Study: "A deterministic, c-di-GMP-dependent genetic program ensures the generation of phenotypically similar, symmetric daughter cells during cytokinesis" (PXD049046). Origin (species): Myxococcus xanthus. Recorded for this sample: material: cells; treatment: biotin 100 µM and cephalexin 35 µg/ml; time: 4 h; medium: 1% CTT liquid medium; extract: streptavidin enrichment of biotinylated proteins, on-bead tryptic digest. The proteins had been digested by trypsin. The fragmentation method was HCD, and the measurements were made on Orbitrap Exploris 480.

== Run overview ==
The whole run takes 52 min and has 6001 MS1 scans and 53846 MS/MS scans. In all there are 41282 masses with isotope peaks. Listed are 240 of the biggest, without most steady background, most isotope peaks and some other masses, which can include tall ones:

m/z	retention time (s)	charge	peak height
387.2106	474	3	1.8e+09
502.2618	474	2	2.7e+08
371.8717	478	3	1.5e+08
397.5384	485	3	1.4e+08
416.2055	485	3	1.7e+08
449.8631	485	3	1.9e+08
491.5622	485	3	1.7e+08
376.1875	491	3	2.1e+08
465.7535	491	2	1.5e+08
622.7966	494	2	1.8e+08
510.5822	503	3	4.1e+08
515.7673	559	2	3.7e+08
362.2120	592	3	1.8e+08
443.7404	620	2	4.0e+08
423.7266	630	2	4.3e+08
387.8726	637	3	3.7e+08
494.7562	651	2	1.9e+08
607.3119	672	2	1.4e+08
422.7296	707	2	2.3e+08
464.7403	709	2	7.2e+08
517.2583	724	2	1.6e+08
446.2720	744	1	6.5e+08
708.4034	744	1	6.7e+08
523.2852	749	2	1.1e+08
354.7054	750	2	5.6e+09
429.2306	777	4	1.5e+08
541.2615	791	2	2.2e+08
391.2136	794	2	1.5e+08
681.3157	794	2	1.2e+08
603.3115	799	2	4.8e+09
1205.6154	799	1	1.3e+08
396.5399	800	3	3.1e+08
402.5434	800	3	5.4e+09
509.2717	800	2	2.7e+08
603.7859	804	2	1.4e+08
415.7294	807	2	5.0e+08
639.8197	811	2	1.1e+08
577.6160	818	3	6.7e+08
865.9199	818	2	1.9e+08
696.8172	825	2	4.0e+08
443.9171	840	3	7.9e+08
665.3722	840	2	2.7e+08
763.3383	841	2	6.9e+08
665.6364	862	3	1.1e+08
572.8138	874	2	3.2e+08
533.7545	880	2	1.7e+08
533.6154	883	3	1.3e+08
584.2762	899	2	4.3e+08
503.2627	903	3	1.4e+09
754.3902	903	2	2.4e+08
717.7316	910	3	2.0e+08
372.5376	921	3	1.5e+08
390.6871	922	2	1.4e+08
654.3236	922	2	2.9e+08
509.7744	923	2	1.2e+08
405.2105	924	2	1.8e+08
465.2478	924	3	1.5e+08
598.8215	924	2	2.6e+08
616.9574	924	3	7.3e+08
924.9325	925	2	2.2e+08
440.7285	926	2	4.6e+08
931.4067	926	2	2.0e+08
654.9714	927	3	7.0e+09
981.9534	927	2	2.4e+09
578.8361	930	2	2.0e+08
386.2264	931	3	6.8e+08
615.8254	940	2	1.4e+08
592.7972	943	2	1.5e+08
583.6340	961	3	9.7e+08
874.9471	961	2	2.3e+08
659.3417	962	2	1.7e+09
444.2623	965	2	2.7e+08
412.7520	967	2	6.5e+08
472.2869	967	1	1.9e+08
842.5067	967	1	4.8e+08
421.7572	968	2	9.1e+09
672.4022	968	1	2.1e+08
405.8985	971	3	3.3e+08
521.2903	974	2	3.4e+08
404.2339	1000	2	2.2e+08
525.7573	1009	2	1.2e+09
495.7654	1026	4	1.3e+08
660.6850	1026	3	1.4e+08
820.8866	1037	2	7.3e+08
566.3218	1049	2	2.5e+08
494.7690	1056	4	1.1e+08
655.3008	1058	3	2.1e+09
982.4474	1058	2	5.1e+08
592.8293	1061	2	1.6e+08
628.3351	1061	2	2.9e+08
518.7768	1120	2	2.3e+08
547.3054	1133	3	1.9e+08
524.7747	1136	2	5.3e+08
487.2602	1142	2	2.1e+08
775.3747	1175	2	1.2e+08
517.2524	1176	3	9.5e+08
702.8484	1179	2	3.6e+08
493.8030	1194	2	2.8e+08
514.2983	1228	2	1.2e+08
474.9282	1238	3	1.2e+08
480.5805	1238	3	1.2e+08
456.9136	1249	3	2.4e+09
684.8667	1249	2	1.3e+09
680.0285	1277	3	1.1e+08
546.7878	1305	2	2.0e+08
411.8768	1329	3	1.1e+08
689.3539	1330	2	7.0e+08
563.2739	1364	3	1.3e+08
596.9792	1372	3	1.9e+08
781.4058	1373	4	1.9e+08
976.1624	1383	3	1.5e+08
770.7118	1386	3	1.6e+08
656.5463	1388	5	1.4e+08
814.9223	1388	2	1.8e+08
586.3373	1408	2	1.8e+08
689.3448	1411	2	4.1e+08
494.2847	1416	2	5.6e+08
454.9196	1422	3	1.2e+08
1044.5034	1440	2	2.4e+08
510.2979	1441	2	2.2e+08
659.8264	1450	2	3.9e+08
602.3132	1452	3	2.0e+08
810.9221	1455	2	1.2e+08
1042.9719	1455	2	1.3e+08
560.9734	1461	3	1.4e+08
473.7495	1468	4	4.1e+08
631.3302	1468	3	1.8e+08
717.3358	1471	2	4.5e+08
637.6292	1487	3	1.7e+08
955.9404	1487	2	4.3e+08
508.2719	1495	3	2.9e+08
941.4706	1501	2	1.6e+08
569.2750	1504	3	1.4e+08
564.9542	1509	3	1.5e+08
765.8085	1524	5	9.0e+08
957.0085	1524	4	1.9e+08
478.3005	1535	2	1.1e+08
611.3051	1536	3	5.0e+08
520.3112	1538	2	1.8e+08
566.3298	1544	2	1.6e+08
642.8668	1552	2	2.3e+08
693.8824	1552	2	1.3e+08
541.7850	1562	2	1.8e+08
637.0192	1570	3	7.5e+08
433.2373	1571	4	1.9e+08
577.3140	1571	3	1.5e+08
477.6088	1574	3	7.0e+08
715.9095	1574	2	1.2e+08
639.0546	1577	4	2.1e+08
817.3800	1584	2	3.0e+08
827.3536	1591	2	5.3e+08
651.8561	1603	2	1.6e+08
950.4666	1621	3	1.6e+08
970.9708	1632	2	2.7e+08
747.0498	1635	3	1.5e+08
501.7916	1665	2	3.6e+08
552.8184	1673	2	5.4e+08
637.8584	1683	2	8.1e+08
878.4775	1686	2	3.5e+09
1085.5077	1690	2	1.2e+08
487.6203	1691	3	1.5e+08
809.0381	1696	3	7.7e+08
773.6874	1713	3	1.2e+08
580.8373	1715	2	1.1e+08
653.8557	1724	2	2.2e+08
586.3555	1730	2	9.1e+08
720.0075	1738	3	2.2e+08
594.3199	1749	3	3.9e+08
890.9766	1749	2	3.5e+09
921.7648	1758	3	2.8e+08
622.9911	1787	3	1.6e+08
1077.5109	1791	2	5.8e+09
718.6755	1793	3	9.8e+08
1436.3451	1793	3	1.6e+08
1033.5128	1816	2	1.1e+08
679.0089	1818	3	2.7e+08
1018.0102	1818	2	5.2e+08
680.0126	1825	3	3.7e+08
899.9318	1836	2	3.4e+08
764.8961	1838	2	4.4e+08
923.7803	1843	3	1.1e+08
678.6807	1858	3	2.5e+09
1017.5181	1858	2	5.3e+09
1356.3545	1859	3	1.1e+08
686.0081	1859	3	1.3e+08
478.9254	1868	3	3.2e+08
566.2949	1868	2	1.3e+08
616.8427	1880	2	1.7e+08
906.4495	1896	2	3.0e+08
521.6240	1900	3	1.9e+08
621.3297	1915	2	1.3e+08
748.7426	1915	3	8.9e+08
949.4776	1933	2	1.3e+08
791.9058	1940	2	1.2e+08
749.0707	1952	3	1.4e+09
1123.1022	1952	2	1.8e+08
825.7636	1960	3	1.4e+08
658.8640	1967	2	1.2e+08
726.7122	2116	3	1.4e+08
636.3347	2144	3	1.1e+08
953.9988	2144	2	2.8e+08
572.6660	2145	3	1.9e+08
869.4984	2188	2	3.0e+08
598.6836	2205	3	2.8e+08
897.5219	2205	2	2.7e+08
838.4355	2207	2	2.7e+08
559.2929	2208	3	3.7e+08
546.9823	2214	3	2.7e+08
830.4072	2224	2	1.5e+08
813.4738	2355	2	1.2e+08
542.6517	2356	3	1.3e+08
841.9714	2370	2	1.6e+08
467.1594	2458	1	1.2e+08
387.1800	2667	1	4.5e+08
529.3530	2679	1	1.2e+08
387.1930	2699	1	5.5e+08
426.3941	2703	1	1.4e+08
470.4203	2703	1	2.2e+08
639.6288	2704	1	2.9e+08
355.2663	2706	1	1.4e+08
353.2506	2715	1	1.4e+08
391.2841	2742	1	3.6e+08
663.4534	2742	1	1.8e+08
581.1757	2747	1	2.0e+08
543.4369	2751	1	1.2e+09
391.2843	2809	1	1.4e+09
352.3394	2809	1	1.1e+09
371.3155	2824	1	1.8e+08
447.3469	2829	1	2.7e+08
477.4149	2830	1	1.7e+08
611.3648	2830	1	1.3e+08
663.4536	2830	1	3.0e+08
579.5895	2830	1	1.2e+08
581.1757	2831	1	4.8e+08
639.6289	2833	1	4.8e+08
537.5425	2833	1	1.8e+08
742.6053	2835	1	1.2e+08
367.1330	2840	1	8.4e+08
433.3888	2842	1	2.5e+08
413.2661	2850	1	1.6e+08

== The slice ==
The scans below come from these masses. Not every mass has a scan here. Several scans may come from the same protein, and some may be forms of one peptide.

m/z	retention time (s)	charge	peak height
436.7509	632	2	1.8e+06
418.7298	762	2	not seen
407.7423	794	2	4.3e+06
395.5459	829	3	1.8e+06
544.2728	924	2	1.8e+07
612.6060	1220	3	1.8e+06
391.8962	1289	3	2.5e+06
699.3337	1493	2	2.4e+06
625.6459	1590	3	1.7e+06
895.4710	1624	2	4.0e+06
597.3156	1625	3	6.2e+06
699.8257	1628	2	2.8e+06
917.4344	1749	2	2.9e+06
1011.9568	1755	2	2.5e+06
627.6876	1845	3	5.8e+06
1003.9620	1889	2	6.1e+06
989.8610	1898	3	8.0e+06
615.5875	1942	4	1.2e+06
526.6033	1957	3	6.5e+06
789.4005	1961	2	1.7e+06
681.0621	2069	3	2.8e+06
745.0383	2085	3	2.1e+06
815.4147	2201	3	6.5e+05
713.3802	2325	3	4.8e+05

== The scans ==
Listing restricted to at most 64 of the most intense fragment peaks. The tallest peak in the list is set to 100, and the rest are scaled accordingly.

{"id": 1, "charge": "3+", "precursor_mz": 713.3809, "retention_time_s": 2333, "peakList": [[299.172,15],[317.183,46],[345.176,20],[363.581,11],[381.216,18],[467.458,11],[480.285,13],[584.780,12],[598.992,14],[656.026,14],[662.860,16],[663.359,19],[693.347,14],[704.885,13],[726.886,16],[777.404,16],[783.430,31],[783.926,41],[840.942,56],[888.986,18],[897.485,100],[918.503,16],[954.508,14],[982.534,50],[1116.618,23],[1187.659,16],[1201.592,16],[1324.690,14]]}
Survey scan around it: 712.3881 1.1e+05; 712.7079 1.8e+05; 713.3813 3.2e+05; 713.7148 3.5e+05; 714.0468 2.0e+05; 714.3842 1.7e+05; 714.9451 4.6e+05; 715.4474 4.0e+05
Matched peaks: {"y(3) +FSK": 381.216, "y(4) +V": 480.285, "y(9)": 1116.618, "y(10) +A": 1187.659, "y(11) +H": 1324.690, "y(11)^2": 662.860, "y(12)^2 +Q": 726.886, "y(13)^2 +L": 783.430, "y(14)^2 +D": 840.942, "y(15)^2 +L": 897.485, "y(17)^2 +GL": 982.534, "b(4)": 345.176, "y(15)-NH3^2": 888.986, "a(4)": 317.183, "y(11)^2 13C": 663.359, "y(13)^2 13C": 783.926}
Likeliest peptide: SSGLLDLQHAFFDKVVFSK
Est. probability: 0.99

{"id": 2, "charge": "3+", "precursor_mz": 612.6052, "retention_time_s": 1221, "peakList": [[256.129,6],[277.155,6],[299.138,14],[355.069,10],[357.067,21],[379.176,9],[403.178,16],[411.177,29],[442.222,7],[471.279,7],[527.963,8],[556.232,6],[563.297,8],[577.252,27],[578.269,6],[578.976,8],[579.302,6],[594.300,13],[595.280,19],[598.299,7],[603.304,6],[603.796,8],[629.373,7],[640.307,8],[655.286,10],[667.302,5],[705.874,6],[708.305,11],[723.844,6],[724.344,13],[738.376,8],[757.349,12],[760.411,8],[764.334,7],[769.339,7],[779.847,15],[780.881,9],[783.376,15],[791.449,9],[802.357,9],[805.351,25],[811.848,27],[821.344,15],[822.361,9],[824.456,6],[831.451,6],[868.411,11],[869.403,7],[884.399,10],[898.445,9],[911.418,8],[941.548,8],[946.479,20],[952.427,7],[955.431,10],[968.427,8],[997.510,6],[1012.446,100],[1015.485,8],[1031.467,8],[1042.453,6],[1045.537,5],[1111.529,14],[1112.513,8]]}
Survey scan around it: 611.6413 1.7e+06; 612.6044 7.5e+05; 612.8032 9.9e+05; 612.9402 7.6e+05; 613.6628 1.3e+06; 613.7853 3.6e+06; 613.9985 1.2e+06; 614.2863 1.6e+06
Matched peaks: {"y(5)": 577.252, "y(6) +M": 708.305, "y(7) +P": 805.351, "y(7)^2": 403.178, "y(8) +F": 952.427, "y(14)^2": 811.848, "b(8)": 884.399, "b(9) +F": 1031.467, "b(15)-H2O^2": 822.361}
Likeliest peptide: NVSAM(ox)HEVFPMGTEDR
Est. probability: 0.60
Other candidates: NVSAMHEVFPM(ox)GTEDR 0.25
Apparently also in the isolation window: YLDAMVQVQR, 2+, precursor 611.82. Ions: b(2) 277.155, y(5) 629.373, y(6) 760.411, y(7) 831.451, y(8) 946.479

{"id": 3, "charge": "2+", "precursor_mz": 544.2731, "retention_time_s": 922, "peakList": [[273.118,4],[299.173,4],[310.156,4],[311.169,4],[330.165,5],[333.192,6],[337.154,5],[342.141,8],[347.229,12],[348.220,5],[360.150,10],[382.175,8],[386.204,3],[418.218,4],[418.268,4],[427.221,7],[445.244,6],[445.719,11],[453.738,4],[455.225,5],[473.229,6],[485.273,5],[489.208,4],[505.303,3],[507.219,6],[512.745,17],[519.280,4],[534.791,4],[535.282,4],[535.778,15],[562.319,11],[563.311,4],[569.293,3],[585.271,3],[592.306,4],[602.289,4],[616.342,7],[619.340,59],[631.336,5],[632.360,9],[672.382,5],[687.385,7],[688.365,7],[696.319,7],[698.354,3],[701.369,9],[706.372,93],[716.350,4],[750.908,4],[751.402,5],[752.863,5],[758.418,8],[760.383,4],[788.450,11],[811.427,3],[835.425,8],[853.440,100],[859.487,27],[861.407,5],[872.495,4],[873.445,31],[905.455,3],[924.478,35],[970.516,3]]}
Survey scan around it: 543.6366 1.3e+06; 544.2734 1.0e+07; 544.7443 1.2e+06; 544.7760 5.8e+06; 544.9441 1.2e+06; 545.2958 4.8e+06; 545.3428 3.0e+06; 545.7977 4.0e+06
Matched peaks: {"y(3) +ISK": 347.229, "y(4) +A": 418.268, "y(6) +GS": 562.319, "y(7) +G": 619.340, "y(8) +S": 706.372, "y(9) +F": 853.440, "y(9)^2": 427.221, "y(10) +A": 924.478, "b(3) +YAF": 382.175, "y(8)-H2O": 688.365, "y(9)-H2O": 835.425, "y(9)-H2O^2": 418.218, "y(10)-H2O^2": 453.738, "internal GGSA": 273.118}
Likeliest peptide: YAFSGGSAISK
Est. probability: 0.99

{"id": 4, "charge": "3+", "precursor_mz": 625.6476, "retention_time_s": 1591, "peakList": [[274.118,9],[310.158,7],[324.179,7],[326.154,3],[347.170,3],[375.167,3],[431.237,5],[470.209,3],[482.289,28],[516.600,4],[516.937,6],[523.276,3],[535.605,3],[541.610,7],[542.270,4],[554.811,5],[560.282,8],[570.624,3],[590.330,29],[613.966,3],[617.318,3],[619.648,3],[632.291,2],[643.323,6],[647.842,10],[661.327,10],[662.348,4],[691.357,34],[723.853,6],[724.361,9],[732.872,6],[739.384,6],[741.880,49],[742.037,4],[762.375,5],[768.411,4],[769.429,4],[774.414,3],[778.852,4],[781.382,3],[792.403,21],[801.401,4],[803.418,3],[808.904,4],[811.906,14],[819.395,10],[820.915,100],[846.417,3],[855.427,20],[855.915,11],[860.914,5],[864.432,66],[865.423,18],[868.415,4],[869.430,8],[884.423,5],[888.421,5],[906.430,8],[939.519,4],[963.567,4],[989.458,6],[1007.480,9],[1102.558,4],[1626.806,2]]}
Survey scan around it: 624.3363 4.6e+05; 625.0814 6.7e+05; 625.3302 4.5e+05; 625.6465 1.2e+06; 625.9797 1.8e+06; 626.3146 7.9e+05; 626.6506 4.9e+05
Matched peaks: {"y(8)": 963.567, "y(8)^2": 482.289, "y(10)^2 +TD": 590.330, "y(11)^2 +D": 647.842, "y(12)^2 +S": 691.357, "y(13)^2 +T": 741.880, "y(14)^2 +T": 792.403, "y(15)^2 +G": 820.915, "y(16)^2 +S": 864.432, "y(13)-H2O^2": 732.872, "y(15)-H2O^2": 811.906, "y(16)-H2O^2": 855.427, "y(16)-NH3^2": 855.915, "b(3)-H2O": 274.118, "b(4)-H2O": 375.167, "precursor-H2O^3": 619.648}
Likeliest peptide: FSGTTSDTDSFATLLRR
Est. probability: 0.99

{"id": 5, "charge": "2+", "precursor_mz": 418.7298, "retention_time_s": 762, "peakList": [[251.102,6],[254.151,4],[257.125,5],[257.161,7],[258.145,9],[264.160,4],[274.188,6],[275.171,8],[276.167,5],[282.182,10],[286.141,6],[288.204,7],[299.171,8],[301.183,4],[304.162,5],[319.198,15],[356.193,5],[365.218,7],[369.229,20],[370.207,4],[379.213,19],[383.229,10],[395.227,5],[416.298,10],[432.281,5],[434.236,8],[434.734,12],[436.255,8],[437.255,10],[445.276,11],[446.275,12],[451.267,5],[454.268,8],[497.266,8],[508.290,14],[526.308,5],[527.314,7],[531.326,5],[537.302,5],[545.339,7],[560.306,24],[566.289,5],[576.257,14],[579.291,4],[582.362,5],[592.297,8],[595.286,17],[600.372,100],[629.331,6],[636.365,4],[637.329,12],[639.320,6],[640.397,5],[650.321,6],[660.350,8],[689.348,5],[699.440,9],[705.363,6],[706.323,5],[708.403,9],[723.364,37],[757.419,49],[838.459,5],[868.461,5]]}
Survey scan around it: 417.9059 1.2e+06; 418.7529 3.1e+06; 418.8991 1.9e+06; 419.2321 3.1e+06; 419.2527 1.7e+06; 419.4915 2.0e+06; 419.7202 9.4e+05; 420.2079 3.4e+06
Matched peaks: {"y(2) +QK": 275.171, "y(4) +GL": 445.276, "y(5) +D": 560.306, "y(6) +Y": 723.364, "y(2)-H2O": 257.161, "y(2)-NH3": 258.145, "y(6)-H2O": 705.363}
Likeliest peptide: IYDGLQK
Est. probability: 0.90
Apparently also in the isolation window: AANLQPEDLRK, 3+, precursor 418.90. Ions: b(3) 257.125, b(4) 370.207, y(3) 416.298, y(4) 531.326, y(6) 757.419

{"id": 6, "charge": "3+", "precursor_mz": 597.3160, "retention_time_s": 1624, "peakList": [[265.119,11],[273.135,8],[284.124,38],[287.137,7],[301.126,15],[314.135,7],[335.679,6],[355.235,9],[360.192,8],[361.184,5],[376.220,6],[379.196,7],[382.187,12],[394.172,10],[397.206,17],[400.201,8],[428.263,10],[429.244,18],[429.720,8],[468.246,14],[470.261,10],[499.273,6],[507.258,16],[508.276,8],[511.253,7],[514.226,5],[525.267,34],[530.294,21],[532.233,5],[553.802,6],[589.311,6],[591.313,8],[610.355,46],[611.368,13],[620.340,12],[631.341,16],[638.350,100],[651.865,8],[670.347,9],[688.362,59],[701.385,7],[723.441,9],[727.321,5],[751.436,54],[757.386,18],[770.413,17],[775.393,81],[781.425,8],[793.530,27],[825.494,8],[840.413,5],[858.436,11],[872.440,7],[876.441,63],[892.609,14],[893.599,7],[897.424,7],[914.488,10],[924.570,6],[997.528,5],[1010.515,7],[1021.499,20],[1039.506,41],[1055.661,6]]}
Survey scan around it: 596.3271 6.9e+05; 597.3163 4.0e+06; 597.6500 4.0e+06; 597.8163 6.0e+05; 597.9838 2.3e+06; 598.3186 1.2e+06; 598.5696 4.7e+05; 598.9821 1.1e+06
Matched peaks: {"y(4)": 429.244, "y(5) +T": 530.294, "y(6) +T": 631.341, "y(7) +G": 688.362, "y(8) +S": 775.393, "y(9) +T": 876.441, "y(10) +Y": 1039.506, "b(3) +PAD": 284.124, "b(4) +L": 397.206, "b(5) +A": 468.246, "b(6) +G": 525.267, "b(7) +L": 638.350, "b(8) +I": 751.436, "b(9) +Y": 914.488, "y(7)-H2O": 670.347, "y(7)-H2O^2": 335.679, "y(8)-H2O": 757.386, "y(9)-H2O": 858.436, "y(9)-H2O^2": 429.720, "y(10)-H2O": 1021.499, "y(10)-H2O^2": 511.253, "b(4)-H2O": 379.196, "b(6)-H2O": 507.258, "b(7)-H2O": 620.340, "b(10)-H2O": 997.528, "a(7)": 610.355, "a(8)": 723.441, "precursor-H2O^3": 591.313, "internal YT": 265.119, "internal TGQ": 287.137, "internal LAGL": 355.235}
Likeliest peptide: PADLAGLIYTSGTTGQPK
Est. probability: 0.99

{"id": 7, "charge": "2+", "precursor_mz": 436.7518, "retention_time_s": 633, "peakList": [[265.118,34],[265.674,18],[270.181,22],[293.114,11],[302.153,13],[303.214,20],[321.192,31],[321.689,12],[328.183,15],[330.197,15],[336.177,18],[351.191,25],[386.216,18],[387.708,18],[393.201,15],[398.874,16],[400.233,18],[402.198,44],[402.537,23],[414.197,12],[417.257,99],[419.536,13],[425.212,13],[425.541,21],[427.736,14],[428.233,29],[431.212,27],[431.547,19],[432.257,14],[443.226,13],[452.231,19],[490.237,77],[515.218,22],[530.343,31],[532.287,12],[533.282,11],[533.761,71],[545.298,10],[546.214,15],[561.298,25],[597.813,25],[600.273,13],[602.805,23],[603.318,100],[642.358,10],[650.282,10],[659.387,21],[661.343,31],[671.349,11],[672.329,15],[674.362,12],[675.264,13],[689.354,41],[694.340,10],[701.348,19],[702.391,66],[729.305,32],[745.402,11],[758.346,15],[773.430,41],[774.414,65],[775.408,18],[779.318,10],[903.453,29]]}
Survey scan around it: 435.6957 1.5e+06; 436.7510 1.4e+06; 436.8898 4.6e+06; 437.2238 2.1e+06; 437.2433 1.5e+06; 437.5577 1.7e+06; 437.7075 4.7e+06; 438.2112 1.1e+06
Matched peaks: {"y(4)": 490.237, "y(5) +I": 603.318, "y(6) +V": 702.391, "y(7) +A": 773.430, "b(3) +VAV": 270.181}
Likeliest peptide: VAVISNNR
Est. probability: 0.98
Apparently also in the isolation window: NKYEDEINKR, 3+, precursor 436.89. Ions: y(2) 303.214, y(3) 417.257, y(4) 530.343, b(5) 650.282, y(5) 659.387, y(6) 774.414, b(6) 779.318, y(7) 903.453

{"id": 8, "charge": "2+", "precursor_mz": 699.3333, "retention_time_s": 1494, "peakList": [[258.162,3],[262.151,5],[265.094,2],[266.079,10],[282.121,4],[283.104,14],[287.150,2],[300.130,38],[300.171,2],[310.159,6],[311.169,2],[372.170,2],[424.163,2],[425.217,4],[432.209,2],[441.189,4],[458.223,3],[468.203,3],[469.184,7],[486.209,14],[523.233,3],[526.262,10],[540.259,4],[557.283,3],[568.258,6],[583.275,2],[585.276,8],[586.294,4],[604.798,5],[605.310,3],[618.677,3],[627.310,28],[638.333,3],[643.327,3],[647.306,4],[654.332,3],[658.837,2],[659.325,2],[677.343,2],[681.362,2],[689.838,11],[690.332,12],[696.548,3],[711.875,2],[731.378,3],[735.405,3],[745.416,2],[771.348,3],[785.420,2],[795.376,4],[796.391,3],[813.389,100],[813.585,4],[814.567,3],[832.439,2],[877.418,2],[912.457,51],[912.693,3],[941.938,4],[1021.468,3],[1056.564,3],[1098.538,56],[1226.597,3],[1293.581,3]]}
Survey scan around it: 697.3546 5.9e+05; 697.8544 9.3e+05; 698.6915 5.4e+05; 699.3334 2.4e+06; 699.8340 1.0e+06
Matched peaks: {"y(2) +SR": 262.151, "y(3) +Y": 425.217, "y(4) +T": 526.262, "y(5) +T": 627.310, "y(6) +W": 813.389, "y(7) +V": 912.457, "y(8) +W": 1098.538, "y(9) +Q": 1226.597, "b(3) +NGQ": 300.130, "b(4) +W": 486.209, "b(5) +V": 585.276, "y(6)-H2O": 795.376, "y(9)-H2O^2": 604.798, "b(3)-H2O": 282.121, "b(3)-NH3": 283.104, "b(4)-H2O": 468.203, "b(4)-NH3": 469.184, "a(5)": 557.283, "precursor-H2O^2": 690.332, "internal GQW": 372.170}
Likeliest peptide: NGQWVWTTYSR
Est. probability: 0.99

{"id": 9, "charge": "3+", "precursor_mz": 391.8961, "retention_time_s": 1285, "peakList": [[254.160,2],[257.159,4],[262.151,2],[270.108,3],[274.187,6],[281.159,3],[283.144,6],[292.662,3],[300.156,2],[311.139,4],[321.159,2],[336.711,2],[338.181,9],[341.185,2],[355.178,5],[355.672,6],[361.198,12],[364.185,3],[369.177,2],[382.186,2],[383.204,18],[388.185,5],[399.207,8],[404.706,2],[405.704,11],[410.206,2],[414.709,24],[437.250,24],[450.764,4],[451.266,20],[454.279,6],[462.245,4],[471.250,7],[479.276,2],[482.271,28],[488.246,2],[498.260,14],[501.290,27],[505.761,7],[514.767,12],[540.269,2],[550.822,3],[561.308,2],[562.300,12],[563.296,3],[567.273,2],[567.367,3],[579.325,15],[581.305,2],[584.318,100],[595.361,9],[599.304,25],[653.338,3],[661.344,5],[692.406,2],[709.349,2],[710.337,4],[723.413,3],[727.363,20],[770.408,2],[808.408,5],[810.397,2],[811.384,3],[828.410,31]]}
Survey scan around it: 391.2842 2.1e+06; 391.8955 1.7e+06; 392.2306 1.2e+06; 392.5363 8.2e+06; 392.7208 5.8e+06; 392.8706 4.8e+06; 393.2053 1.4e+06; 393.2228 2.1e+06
Matched peaks: {"y(2) +YR": 338.181, "y(3) +L": 451.266, "y(4) +Q": 579.325, "y(5) +L": 692.406, "b(2) +RP": 254.160, "b(3) +E": 383.204, "b(4) +V": 482.271, "b(5) +L": 595.361, "b(6) +Q": 723.413, "y(2)-NH3": 321.159, "y(4)-NH3": 562.300, "a(4)": 454.279}
Likeliest peptide: RPEVLQLYR
Est. probability: 0.99
Apparently also in the isolation window: FSLTQTHWR, 3+, precursor 392.54. Ions: y(2) 361.198, y(3) 498.260, y(4) 599.304, y(5) 727.363, y(6) 828.410

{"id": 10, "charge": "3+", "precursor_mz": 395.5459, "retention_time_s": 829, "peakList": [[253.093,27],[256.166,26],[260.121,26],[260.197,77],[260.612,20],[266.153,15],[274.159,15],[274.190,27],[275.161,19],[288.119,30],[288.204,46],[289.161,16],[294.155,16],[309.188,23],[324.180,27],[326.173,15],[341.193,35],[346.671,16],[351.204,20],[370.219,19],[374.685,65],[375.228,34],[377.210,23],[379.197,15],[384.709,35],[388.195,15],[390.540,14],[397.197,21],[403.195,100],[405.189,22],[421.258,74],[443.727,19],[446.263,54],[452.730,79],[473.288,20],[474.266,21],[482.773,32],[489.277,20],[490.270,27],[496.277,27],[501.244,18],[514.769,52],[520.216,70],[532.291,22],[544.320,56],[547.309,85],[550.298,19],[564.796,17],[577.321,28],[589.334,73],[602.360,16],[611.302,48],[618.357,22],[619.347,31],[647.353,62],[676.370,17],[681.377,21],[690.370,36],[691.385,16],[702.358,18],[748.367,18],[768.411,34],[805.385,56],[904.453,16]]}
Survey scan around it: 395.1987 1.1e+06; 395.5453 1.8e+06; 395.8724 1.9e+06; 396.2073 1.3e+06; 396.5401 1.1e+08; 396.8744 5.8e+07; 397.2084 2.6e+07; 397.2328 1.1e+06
Matched peaks: {"y(4)": 473.288, "y(5) +A": 544.320, "y(6) +H": 681.377, "y(6)^2": 341.193, "y(7) +S": 768.411, "y(7)^2": 384.709, "y(9)^2 +M(ox)L": 514.769, "y(9)-CH4SO^2": 482.773, "b(8)-NH3^2": 405.189}
Likeliest peptide: GVM(ox)LSHANIAR
Est. probability: 0.90

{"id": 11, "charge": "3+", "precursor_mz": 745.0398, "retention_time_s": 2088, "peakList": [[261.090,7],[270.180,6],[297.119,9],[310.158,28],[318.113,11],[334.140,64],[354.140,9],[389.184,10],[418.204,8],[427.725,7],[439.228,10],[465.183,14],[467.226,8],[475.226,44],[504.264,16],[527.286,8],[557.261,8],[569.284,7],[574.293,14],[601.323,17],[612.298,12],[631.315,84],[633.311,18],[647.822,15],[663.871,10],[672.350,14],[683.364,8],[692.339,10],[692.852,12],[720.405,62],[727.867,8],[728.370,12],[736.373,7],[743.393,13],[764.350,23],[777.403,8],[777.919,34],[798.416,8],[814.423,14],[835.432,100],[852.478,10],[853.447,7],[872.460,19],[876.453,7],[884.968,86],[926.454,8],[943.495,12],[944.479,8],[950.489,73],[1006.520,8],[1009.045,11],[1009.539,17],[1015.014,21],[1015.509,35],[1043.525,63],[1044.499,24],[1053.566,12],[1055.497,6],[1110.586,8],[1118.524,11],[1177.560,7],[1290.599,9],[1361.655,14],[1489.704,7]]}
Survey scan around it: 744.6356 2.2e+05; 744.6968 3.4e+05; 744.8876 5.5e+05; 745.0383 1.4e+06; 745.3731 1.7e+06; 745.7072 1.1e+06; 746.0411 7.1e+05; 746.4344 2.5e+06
Matched peaks: {"y(4)": 418.204, "y(5) +G": 475.226, "y(6) +V": 574.293, "y(7) +G": 631.315, "y(9) +QL": 872.460, "y(10) +A": 943.495, "y(14)^2": 663.871, "y(15)^2 +L": 720.405, "y(16)^2 +D": 777.919, "y(17)^2 +D": 835.432, "y(18)^2 +V": 884.968, "y(19)^2 +M": 950.489, "y(20)^2 +E": 1015.014, "y(21)^2 +G": 1043.525, "b(3) +FGE": 334.140, "b(4) +M": 465.183, "b(12)": 1290.599, "b(13) +A": 1361.655, "b(14) +Q": 1489.704, "y(6)-NH3": 557.261, "y(9)-H2O^2": 427.725, "y(18)-NH3^2": 876.453, "internal EM": 261.090, "internal LGV": 270.180, "internal GEM": 318.113, "y(20)^2 13C": 1015.509}
Likeliest peptide: FGEMVDDLRGGLAQLGVGAGDR
Est. probability: 0.99

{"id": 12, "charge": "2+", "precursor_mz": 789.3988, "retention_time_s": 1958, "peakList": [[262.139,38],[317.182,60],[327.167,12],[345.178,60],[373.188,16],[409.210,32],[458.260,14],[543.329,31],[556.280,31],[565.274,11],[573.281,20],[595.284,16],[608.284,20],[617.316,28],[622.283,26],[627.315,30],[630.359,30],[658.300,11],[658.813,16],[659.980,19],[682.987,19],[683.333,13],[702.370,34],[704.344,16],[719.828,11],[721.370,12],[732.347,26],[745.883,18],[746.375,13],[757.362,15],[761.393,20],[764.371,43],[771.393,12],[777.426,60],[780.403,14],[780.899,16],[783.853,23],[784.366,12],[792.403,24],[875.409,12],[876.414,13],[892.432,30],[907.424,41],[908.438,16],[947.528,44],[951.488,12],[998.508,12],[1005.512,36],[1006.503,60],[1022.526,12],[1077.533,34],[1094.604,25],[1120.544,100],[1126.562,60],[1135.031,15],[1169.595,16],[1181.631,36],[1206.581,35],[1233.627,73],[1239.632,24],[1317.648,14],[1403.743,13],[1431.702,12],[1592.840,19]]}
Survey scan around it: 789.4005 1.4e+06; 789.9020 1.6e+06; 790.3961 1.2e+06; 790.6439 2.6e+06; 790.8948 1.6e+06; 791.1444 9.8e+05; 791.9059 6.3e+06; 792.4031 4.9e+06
Against scan 1, the neutral mass is about 560.34 Da lighter. Shared peaks include scan 1's b(4). Shifted by that mass, divided by the ion's charge: that scan's y(9) to 556.280 (y(4) here), y(10) to 627.315 (y(5) here), y(15)^2 to 617.316 (y(10)^2 here), y(17)^2 to 702.370 (y(12)^2 here).
Matched peaks: {"y(2) +DK": 262.139, "y(3) +F": 409.210, "y(4) +F": 556.280, "y(5) +A": 627.315, "y(6) +H": 764.371, "y(7) +Q": 892.432, "y(8) +L": 1005.512, "y(9) +D": 1120.544, "y(10) +L": 1233.627, "y(10)^2": 617.316, "y(12) +GL": 1403.743, "y(12)^2": 702.370, "y(13)^2 +S": 745.883, "b(4)": 345.178, "b(5) +L": 458.260, "b(6) +D": 573.281, "b(9) +LQH": 951.488, "b(10) +A": 1022.526, "b(11) +F": 1169.595, "b(13) +FD": 1431.702, "y(7)-NH3": 875.409, "b(4)-H2O": 327.167, "a(4)": 317.182, "precursor-H2O^2": 780.403, "precursor-NH3^2": 780.899}
Likeliest peptide: SSGLLDLQHAFFDK
Est. probability: 0.99
Apparently also in the isolation window: HVTGEAHPPDYPHQPSNISFGIFSPLTGR, 4+, precursor 790.39. Ions: y(5) 543.329, b(6) 595.284, y(6) 630.359, b(7) 732.347, y(7) 777.426, y(9) 947.528, y(10) 1094.604, y(11) 1181.631, y(15) 1592.840

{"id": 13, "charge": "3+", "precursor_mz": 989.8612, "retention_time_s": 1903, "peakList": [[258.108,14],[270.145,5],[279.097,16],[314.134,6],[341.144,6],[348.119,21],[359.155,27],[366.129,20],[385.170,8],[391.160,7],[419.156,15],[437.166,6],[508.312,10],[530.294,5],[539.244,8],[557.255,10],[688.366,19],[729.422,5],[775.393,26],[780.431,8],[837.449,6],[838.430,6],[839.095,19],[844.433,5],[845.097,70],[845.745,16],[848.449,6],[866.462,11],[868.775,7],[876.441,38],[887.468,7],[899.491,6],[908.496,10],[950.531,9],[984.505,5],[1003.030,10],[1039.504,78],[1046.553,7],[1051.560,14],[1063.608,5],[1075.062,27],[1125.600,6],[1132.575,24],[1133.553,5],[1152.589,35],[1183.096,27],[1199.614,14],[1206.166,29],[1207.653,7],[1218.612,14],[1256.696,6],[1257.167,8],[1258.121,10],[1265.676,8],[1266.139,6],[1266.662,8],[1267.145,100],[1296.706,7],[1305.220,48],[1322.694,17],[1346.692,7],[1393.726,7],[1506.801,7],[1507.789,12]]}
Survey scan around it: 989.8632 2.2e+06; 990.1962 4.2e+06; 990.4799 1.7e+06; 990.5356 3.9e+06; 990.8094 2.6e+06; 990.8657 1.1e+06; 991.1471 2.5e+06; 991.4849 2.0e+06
Compared with scan 6, the neutral mass is about 1177.64 Da heavier. Shared peaks include scan 6's y(5), y(7), y(8), y(9) and y(10).
Matched peaks: {"y(5)": 530.294, "y(7) +GT": 688.366, "y(8) +S": 775.393, "y(9) +T": 876.441, "y(10) +Y": 1039.504, "y(11) +I": 1152.589, "y(12) +L": 1265.676, "y(13) +G": 1322.694, "y(14) +A": 1393.726, "y(21)^2": 1051.560, "y(24)^2 +PLV": 1206.166, "y(25)^2 +T": 1256.696, "y(26)^2 +P": 1305.220, "b(3) +GAE": 258.108, "b(4) +T": 359.155, "b(6) +PT": 557.255, "b(9) +PLV": 866.462, "b(19)^2": 908.496, "y(17)-NH3^2": 838.430, "y(26)-NH3^2": 1296.706, "b(4)-H2O": 341.144, "b(6)-H2O": 539.244, "b(9)-H2O": 848.449, "b(19)-H2O^2": 899.491, "internal PTPLV": 508.312}
Likeliest peptide: GAETPTPLVSPKPADLAGLIYTSGTTGQPK
Est. probability: 0.99

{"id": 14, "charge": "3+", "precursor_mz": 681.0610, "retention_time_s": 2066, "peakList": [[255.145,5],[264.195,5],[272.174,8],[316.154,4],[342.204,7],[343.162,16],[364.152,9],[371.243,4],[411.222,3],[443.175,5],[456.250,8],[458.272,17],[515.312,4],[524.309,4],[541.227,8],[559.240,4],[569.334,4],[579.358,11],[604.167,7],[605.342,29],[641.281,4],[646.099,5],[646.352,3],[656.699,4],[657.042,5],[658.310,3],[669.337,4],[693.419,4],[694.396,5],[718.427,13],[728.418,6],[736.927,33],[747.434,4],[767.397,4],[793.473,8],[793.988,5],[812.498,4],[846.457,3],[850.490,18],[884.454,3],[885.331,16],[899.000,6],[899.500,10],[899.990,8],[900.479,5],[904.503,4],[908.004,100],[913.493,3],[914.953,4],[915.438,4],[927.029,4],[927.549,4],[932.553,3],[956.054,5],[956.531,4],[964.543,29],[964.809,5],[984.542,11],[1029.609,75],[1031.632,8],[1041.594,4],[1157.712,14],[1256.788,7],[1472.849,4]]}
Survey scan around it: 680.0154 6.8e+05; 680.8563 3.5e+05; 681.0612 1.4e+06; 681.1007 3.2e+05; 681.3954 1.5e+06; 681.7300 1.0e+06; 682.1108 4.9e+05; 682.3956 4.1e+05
Matched peaks: {"y(2) +PR": 272.174, "y(3) +V": 371.243, "y(4) +S": 458.272, "y(5) +F": 605.342, "y(6) +L": 718.427, "y(8) +TL": 932.553, "y(9) +P": 1029.609, "y(9)^2": 515.312, "y(10) +K": 1157.712, "y(10)^2": 579.358, "y(11) +V": 1256.788, "y(12)^2 +E": 693.419, "y(13) +S": 1472.849, "y(13)^2": 736.927, "y(14)^2 +L": 793.473, "y(15)^2 +N": 850.490, "y(16)^2 +D": 908.004, "y(17)^2 +I": 964.543, "b(3) +IID": 342.204, "b(4) +N": 456.250, "b(5) +L": 569.334, "y(2)-NH3": 255.145, "y(13)-NH3^2": 728.418, "y(16)-H2O^2": 899.000, "y(16)-NH3^2": 899.500, "b(7)-H2O": 767.397, "internal SEV": 316.154, "internal IDN": 343.162}
Likeliest peptide: IIDNLSEVKPTLLFSVPR
Est. probability: 0.99

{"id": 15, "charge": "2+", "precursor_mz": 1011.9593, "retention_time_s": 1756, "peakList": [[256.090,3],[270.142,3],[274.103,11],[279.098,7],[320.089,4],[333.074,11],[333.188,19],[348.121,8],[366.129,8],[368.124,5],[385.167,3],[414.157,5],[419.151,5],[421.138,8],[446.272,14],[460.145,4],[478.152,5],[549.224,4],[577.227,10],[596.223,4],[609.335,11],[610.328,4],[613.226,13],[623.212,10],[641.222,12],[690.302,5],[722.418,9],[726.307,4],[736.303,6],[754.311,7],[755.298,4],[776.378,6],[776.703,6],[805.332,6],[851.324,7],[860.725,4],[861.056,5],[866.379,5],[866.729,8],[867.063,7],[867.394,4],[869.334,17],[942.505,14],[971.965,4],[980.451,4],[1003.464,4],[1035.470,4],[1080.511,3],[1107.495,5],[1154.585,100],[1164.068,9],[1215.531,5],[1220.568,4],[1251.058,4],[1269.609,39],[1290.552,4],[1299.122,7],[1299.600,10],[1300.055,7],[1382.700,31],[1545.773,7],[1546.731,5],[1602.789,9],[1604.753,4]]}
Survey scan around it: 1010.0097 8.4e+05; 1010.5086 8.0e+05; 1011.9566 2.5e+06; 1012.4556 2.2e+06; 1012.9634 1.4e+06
Matched peaks: {"y(3) +TGR": 333.188, "y(4) +I": 446.272, "y(5) +Y": 609.335, "y(6) +L": 722.418, "y(8) +GY": 942.505, "y(10) +PD": 1154.585, "y(11) +D": 1269.609, "y(12) +L": 1382.700, "y(14) +GY": 1602.789, "b(3) +TGD": 274.103, "b(4) +M(ox)": 421.138, "b(6) +GY": 641.222, "b(7) +L": 754.311, "b(8) +D": 869.334, "b(3)-H2O": 256.090, "b(5)-H2O": 460.145, "b(6)-CH4SO": 577.227, "b(6)-H2O": 623.212, "b(7)-H2O": 736.303, "b(8)-CH4SO": 805.332, "b(8)-H2O": 851.324, "a(6)": 613.226, "a(7)": 726.307, "internal GDM(ox)": 320.089, "internal M(ox)GY": 368.124}
Likeliest peptide: TGDM(ox)GYLDPDGYLYITGR
Est. probability: 0.99

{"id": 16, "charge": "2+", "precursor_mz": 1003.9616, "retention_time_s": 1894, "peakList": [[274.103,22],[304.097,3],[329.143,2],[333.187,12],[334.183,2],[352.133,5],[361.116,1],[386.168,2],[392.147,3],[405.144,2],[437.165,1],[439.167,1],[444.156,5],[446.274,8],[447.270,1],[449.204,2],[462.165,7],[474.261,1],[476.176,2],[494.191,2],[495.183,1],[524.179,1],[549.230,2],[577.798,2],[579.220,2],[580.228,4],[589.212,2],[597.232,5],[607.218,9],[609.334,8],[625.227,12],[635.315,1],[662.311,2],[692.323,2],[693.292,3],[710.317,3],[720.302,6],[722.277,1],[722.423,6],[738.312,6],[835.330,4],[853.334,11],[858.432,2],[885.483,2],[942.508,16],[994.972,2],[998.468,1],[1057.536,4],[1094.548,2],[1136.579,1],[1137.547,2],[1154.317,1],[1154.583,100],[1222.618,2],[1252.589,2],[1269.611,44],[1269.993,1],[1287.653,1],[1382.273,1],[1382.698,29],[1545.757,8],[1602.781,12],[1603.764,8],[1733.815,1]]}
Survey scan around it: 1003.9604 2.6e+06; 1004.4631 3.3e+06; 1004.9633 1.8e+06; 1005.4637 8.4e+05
Relative to scan 15, this peptide measures about 16.00 Da lighter. Recurring here: that scan's y(4), y(5), y(6), y(8), y(10), y(11), y(12) and y(14). Moved by the same mass: that scan's b(4) to 405.144, b(6) to 625.227, b(7) to 738.312, b(8) to 853.334.
Matched peaks: {"y(3) +TGR": 333.187, "y(4) +I": 446.274, "y(5) +Y": 609.334, "y(6) +L": 722.423, "y(7) +Y": 885.483, "y(8) +G": 942.508, "y(9) +D": 1057.536, "y(10) +P": 1154.583, "y(10)^2": 577.798, "y(11) +D": 1269.611, "y(11)^2": 635.315, "y(12) +L": 1382.698, "y(13) +Y": 1545.757, "y(14) +G": 1602.781, "y(15) +M": 1733.815, "b(3) +TGD": 274.103, "b(4) +M": 405.144, "b(5) +G": 462.165, "b(6) +Y": 625.227, "b(7) +L": 738.312, "b(8) +D": 853.334, "y(10)-H2O": 1136.579, "y(10)-NH3": 1137.547, "y(11)-NH3": 1252.589, "b(5)-H2O": 444.156, "b(6)-H2O": 607.218, "b(7)-H2O": 720.302, "b(8)-H2O": 835.330, "a(6)": 597.232, "a(7)": 710.317, "precursor-H2O^2": 994.972, "internal GDM": 304.097, "internal MGY": 352.133, "internal GDMG": 361.116, "internal GYLD": 449.204}
Likeliest peptide: TGDMGYLDPDGYLYITGR
Est. probability: 0.99

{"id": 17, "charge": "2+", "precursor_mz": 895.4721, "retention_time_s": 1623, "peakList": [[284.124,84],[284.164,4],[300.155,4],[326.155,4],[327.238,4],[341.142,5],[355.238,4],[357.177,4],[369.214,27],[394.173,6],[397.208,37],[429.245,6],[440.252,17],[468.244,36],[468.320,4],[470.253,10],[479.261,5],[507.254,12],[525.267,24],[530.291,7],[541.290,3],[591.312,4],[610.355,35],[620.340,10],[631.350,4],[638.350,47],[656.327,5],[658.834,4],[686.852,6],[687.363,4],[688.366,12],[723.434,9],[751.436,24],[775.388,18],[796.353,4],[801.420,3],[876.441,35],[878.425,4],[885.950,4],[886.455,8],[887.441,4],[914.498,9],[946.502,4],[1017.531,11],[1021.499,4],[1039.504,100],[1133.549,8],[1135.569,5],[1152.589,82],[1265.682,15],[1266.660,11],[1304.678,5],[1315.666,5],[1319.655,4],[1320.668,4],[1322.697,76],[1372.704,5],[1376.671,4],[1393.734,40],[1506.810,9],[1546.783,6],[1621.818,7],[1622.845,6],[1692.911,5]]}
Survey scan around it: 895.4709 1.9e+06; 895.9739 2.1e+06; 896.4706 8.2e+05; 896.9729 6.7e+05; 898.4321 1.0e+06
Same neutral mass as scan 6, in a different charge state and at about the same time. Shared peaks include scan 6's b(8), b(9), y(4), y(5), y(7), y(8), y(9) and y(10).
Matched peaks: {"y(4)": 429.245, "y(5) +T": 530.291, "y(7) +GT": 688.366, "y(8) +S": 775.388, "y(9) +T": 876.441, "y(10) +Y": 1039.504, "y(11) +I": 1152.589, "y(12) +L": 1265.682, "y(13) +G": 1322.697, "y(14) +A": 1393.734, "y(15) +L": 1506.810, "b(3) +PAD": 284.124, "b(4) +L": 397.208, "b(5) +A": 468.244, "b(6) +G": 525.267, "b(7) +L": 638.350, "b(8) +I": 751.436, "b(9) +Y": 914.498, "b(16)": 1546.783, "y(10)-H2O": 1021.499, "y(11)-NH3": 1135.569, "y(13)-H2O": 1304.678, "b(6)-H2O": 507.254, "b(7)-H2O": 620.340, "a(4)": 369.214, "a(5)": 440.252, "a(7)": 610.355, "a(8)": 723.434, "precursor-H2O^2": 886.455, "internal ADL": 300.155, "internal DLAG": 357.177}
Likeliest peptide: PADLAGLIYTSGTTGQPK
Est. probability: 0.99

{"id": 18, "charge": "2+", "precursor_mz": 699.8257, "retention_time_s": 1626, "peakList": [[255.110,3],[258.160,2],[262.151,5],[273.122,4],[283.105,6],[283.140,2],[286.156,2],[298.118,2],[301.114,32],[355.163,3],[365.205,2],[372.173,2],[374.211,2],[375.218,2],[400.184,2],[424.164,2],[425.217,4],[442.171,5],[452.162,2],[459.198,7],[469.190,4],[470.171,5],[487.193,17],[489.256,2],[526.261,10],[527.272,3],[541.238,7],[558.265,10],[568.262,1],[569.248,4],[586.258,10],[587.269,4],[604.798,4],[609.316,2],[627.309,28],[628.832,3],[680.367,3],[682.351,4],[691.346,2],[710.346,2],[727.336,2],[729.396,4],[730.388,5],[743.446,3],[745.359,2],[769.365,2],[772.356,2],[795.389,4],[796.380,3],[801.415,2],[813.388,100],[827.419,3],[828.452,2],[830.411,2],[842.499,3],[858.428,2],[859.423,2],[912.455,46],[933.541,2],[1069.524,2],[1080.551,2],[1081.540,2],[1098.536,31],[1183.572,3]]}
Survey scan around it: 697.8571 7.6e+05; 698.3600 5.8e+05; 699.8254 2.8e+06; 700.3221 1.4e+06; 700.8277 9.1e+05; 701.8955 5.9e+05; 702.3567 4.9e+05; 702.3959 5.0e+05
Against scan 8, this peptide measures about 0.98 Da heavier. Shared peaks include scan 8's y(2), y(3), y(4), y(5), y(6), y(7) and y(8). Moved by the same mass: scan 8's b(3) to 301.114, b(4) to 487.193, b(5) to 586.258.
Matched peaks: {"y(2) +SR": 262.151, "y(3) +Y": 425.217, "y(4) +T": 526.261, "y(5) +T": 627.309, "y(6) +W": 813.388, "y(7) +V": 912.455, "y(8) +W": 1098.536, "b(3) +N(deam)GQ": 301.114, "b(4) +W": 487.193, "b(5) +V": 586.258, "y(9)-H2O^2": 604.798, "b(3)-H2O": 283.105, "b(4)-NH3": 470.171, "a(3)": 273.122, "a(4)": 459.198, "a(5)": 558.265, "internal WV-CO": 258.160, "internal WV": 286.156}
Likeliest peptide: N(deam)GQWVWTTYSR
Est. probability: 0.98

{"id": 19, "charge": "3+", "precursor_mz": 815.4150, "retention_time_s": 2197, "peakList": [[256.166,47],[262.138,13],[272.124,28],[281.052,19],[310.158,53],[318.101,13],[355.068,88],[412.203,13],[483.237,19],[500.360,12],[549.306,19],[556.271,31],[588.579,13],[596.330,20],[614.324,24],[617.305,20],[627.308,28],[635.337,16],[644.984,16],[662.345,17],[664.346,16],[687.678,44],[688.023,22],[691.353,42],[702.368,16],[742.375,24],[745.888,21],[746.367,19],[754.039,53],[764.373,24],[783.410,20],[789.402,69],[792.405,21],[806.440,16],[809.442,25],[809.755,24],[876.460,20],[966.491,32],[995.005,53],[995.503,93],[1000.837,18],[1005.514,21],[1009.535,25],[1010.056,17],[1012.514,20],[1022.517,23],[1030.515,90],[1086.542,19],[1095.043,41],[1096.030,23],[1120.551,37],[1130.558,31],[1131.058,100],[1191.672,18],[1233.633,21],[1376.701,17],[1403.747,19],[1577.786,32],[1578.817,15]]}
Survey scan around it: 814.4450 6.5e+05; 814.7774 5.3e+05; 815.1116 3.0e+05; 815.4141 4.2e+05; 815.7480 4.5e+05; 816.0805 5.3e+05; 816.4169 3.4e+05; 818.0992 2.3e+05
Compared with scan 12, this peptide measures about 866.44 Da heavier. Shared peaks include scan 12's y(6), y(8), y(9), y(10), y(10)^2, y(12), y(12)^2 and y(13)^2.
Matched peaks: {"y(2) +DK": 262.138, "y(4) +FF": 556.271, "y(5) +A": 627.308, "y(6) +H": 764.373, "y(8) +LQ": 1005.514, "y(9) +D": 1120.551, "y(10) +L": 1233.633, "y(10)^2": 617.305, "y(12) +GL": 1403.747, "y(12)^2": 702.368, "y(13)^2 +S": 745.888, "y(14) +S": 1577.786, "y(14)^2": 789.402, "y(15)^2 +K(bio)": 966.491, "y(16)^2 +G": 995.005, "y(17)^2 +A": 1030.515, "y(18)^2 +E": 1095.043, "y(19)^2 +A": 1130.558, "y(19)^3": 754.039, "b(3) +ALA": 256.166, "y(6)-H2O": 746.367, "y(18)-NH3^2": 1086.542, "internal AEA": 272.124, "internal AGK(bio)": 483.237, "y(16)^2 13C": 995.503}
Likeliest peptide: ALAEAGK(bio)SSGLLDLQHAFFDK
Est. probability: 0.90

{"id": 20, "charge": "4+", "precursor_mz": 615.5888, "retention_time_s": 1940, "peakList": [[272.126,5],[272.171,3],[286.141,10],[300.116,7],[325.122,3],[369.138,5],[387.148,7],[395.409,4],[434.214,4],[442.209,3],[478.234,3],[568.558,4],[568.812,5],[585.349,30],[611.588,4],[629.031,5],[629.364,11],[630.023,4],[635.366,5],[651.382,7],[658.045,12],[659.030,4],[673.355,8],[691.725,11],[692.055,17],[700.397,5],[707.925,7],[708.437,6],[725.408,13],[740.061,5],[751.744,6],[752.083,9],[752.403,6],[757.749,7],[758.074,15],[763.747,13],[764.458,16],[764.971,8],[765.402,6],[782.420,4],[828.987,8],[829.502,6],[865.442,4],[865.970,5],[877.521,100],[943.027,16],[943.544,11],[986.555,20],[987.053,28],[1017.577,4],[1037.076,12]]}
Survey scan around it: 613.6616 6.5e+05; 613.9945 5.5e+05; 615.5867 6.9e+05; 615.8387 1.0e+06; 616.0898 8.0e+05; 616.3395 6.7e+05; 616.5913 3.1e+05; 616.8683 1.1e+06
Matched peaks: {"y(8)": 1017.577, "y(10)^2 +KR": 651.382, "y(11)^2 +L": 707.925, "y(12)^2 +L": 764.458, "y(13)^2 +E": 828.987, "y(14)^2 +P": 877.521, "y(14)^3": 585.349, "y(15)^2 +M": 943.027, "y(15)^3": 629.031, "y(16)^2 +S": 986.555, "y(16)^3": 658.045, "y(17)^2 +T": 1037.076, "y(17)^3": 691.725, "y(18)^3 +T": 725.408, "y(19)^3 +D": 763.747, "b(3) +GLD": 286.141, "y(15)^3 13C": 629.364, "y(17)^3 13C": 692.055, "y(16)^2 13C": 987.053}
Likeliest peptide: GLDTTSMPELLKRPEVLQLYR
Est. probability: 0.99

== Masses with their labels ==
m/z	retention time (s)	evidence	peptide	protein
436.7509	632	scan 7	VAVISNNR	Long-chain-fatty-acid--CoA ligase (Q1D9B8)
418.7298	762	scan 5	IYDGLQK	Long-chain-fatty-acid--CoA ligase (Q1D9B8)
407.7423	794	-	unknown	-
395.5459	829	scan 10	GVM(ox)LSHANIAR	Long-chain-fatty-acid--CoA ligase (Q1D9B8)
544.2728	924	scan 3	YAFSGGSAISK	Long-chain-fatty-acid--CoA ligase (Q1D9B8)
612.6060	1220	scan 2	NVSAM(ox)HEVFPMGTEDR (site uncertain)	Long-chain-fatty-acid--CoA ligase (Q1D9B8)
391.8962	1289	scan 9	RPEVLQLYR	Long-chain-fatty-acid--CoA ligase (Q1D9B8)
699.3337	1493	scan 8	NGQWVWTTYSR	Long-chain-fatty-acid--CoA ligase (Q1D9B8)
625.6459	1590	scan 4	FSGTTSDTDSFATLLRR	Long-chain-fatty-acid--CoA ligase (Q1D9B8)
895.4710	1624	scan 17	PADLAGLIYTSGTTGQPK	Long-chain-fatty-acid--CoA ligase (Q1D9B8)
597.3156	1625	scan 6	PADLAGLIYTSGTTGQPK	Long-chain-fatty-acid--CoA ligase (Q1D9B8)
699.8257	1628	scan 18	N(deam)GQWVWTTYSR	Long-chain-fatty-acid--CoA ligase (Q1D9B8)
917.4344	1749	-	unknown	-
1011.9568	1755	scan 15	TGDM(ox)GYLDPDGYLYITGR	Long-chain-fatty-acid--CoA ligase (Q1D9B8)
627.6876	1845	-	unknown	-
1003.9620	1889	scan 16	TGDMGYLDPDGYLYITGR	Long-chain-fatty-acid--CoA ligase (Q1D9B8)
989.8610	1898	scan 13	GAETPTPLVSPKPADLAGLIYTSGTTGQPK	Long-chain-fatty-acid--CoA ligase (Q1D9B8)
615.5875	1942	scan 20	GLDTTSMPELLKRPEVLQLYR	Long-chain-fatty-acid--CoA ligase (Q1D9B8)
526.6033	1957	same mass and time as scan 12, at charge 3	SSGLLDLQHAFFDK	Long-chain-fatty-acid--CoA ligase (Q1D9B8)
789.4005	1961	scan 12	SSGLLDLQHAFFDK	Long-chain-fatty-acid--CoA ligase (Q1D9B8)
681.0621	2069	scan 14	IIDNLSEVKPTLLFSVPR	Long-chain-fatty-acid--CoA ligase (Q1D9B8)
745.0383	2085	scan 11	FGEMVDDLRGGLAQLGVGAGDR	Long-chain-fatty-acid--CoA ligase (Q1D9B8)
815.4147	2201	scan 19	ALAEAGK(bio)SSGLLDLQHAFFDK	Long-chain-fatty-acid--CoA ligase (Q1D9B8)
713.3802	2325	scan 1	SSGLLDLQHAFFDKVVFSK	Long-chain-fatty-acid--CoA ligase (Q1D9B8)

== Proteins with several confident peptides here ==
- Scans 1, 2, 3, 4, 5, 6, 7, 8, 9, 10, 11, 12, 13, 14, 15, 16, 17, 18, 19 and 20: 17 peptides of Long-chain-fatty-acid--CoA ligase (MXAN_2536, Q1D9B8). These scans cover residues 31-71, 139-212, 248-265, 270-276, 301-326, 337-347, 440-457 and 517-537 of its 604 residues.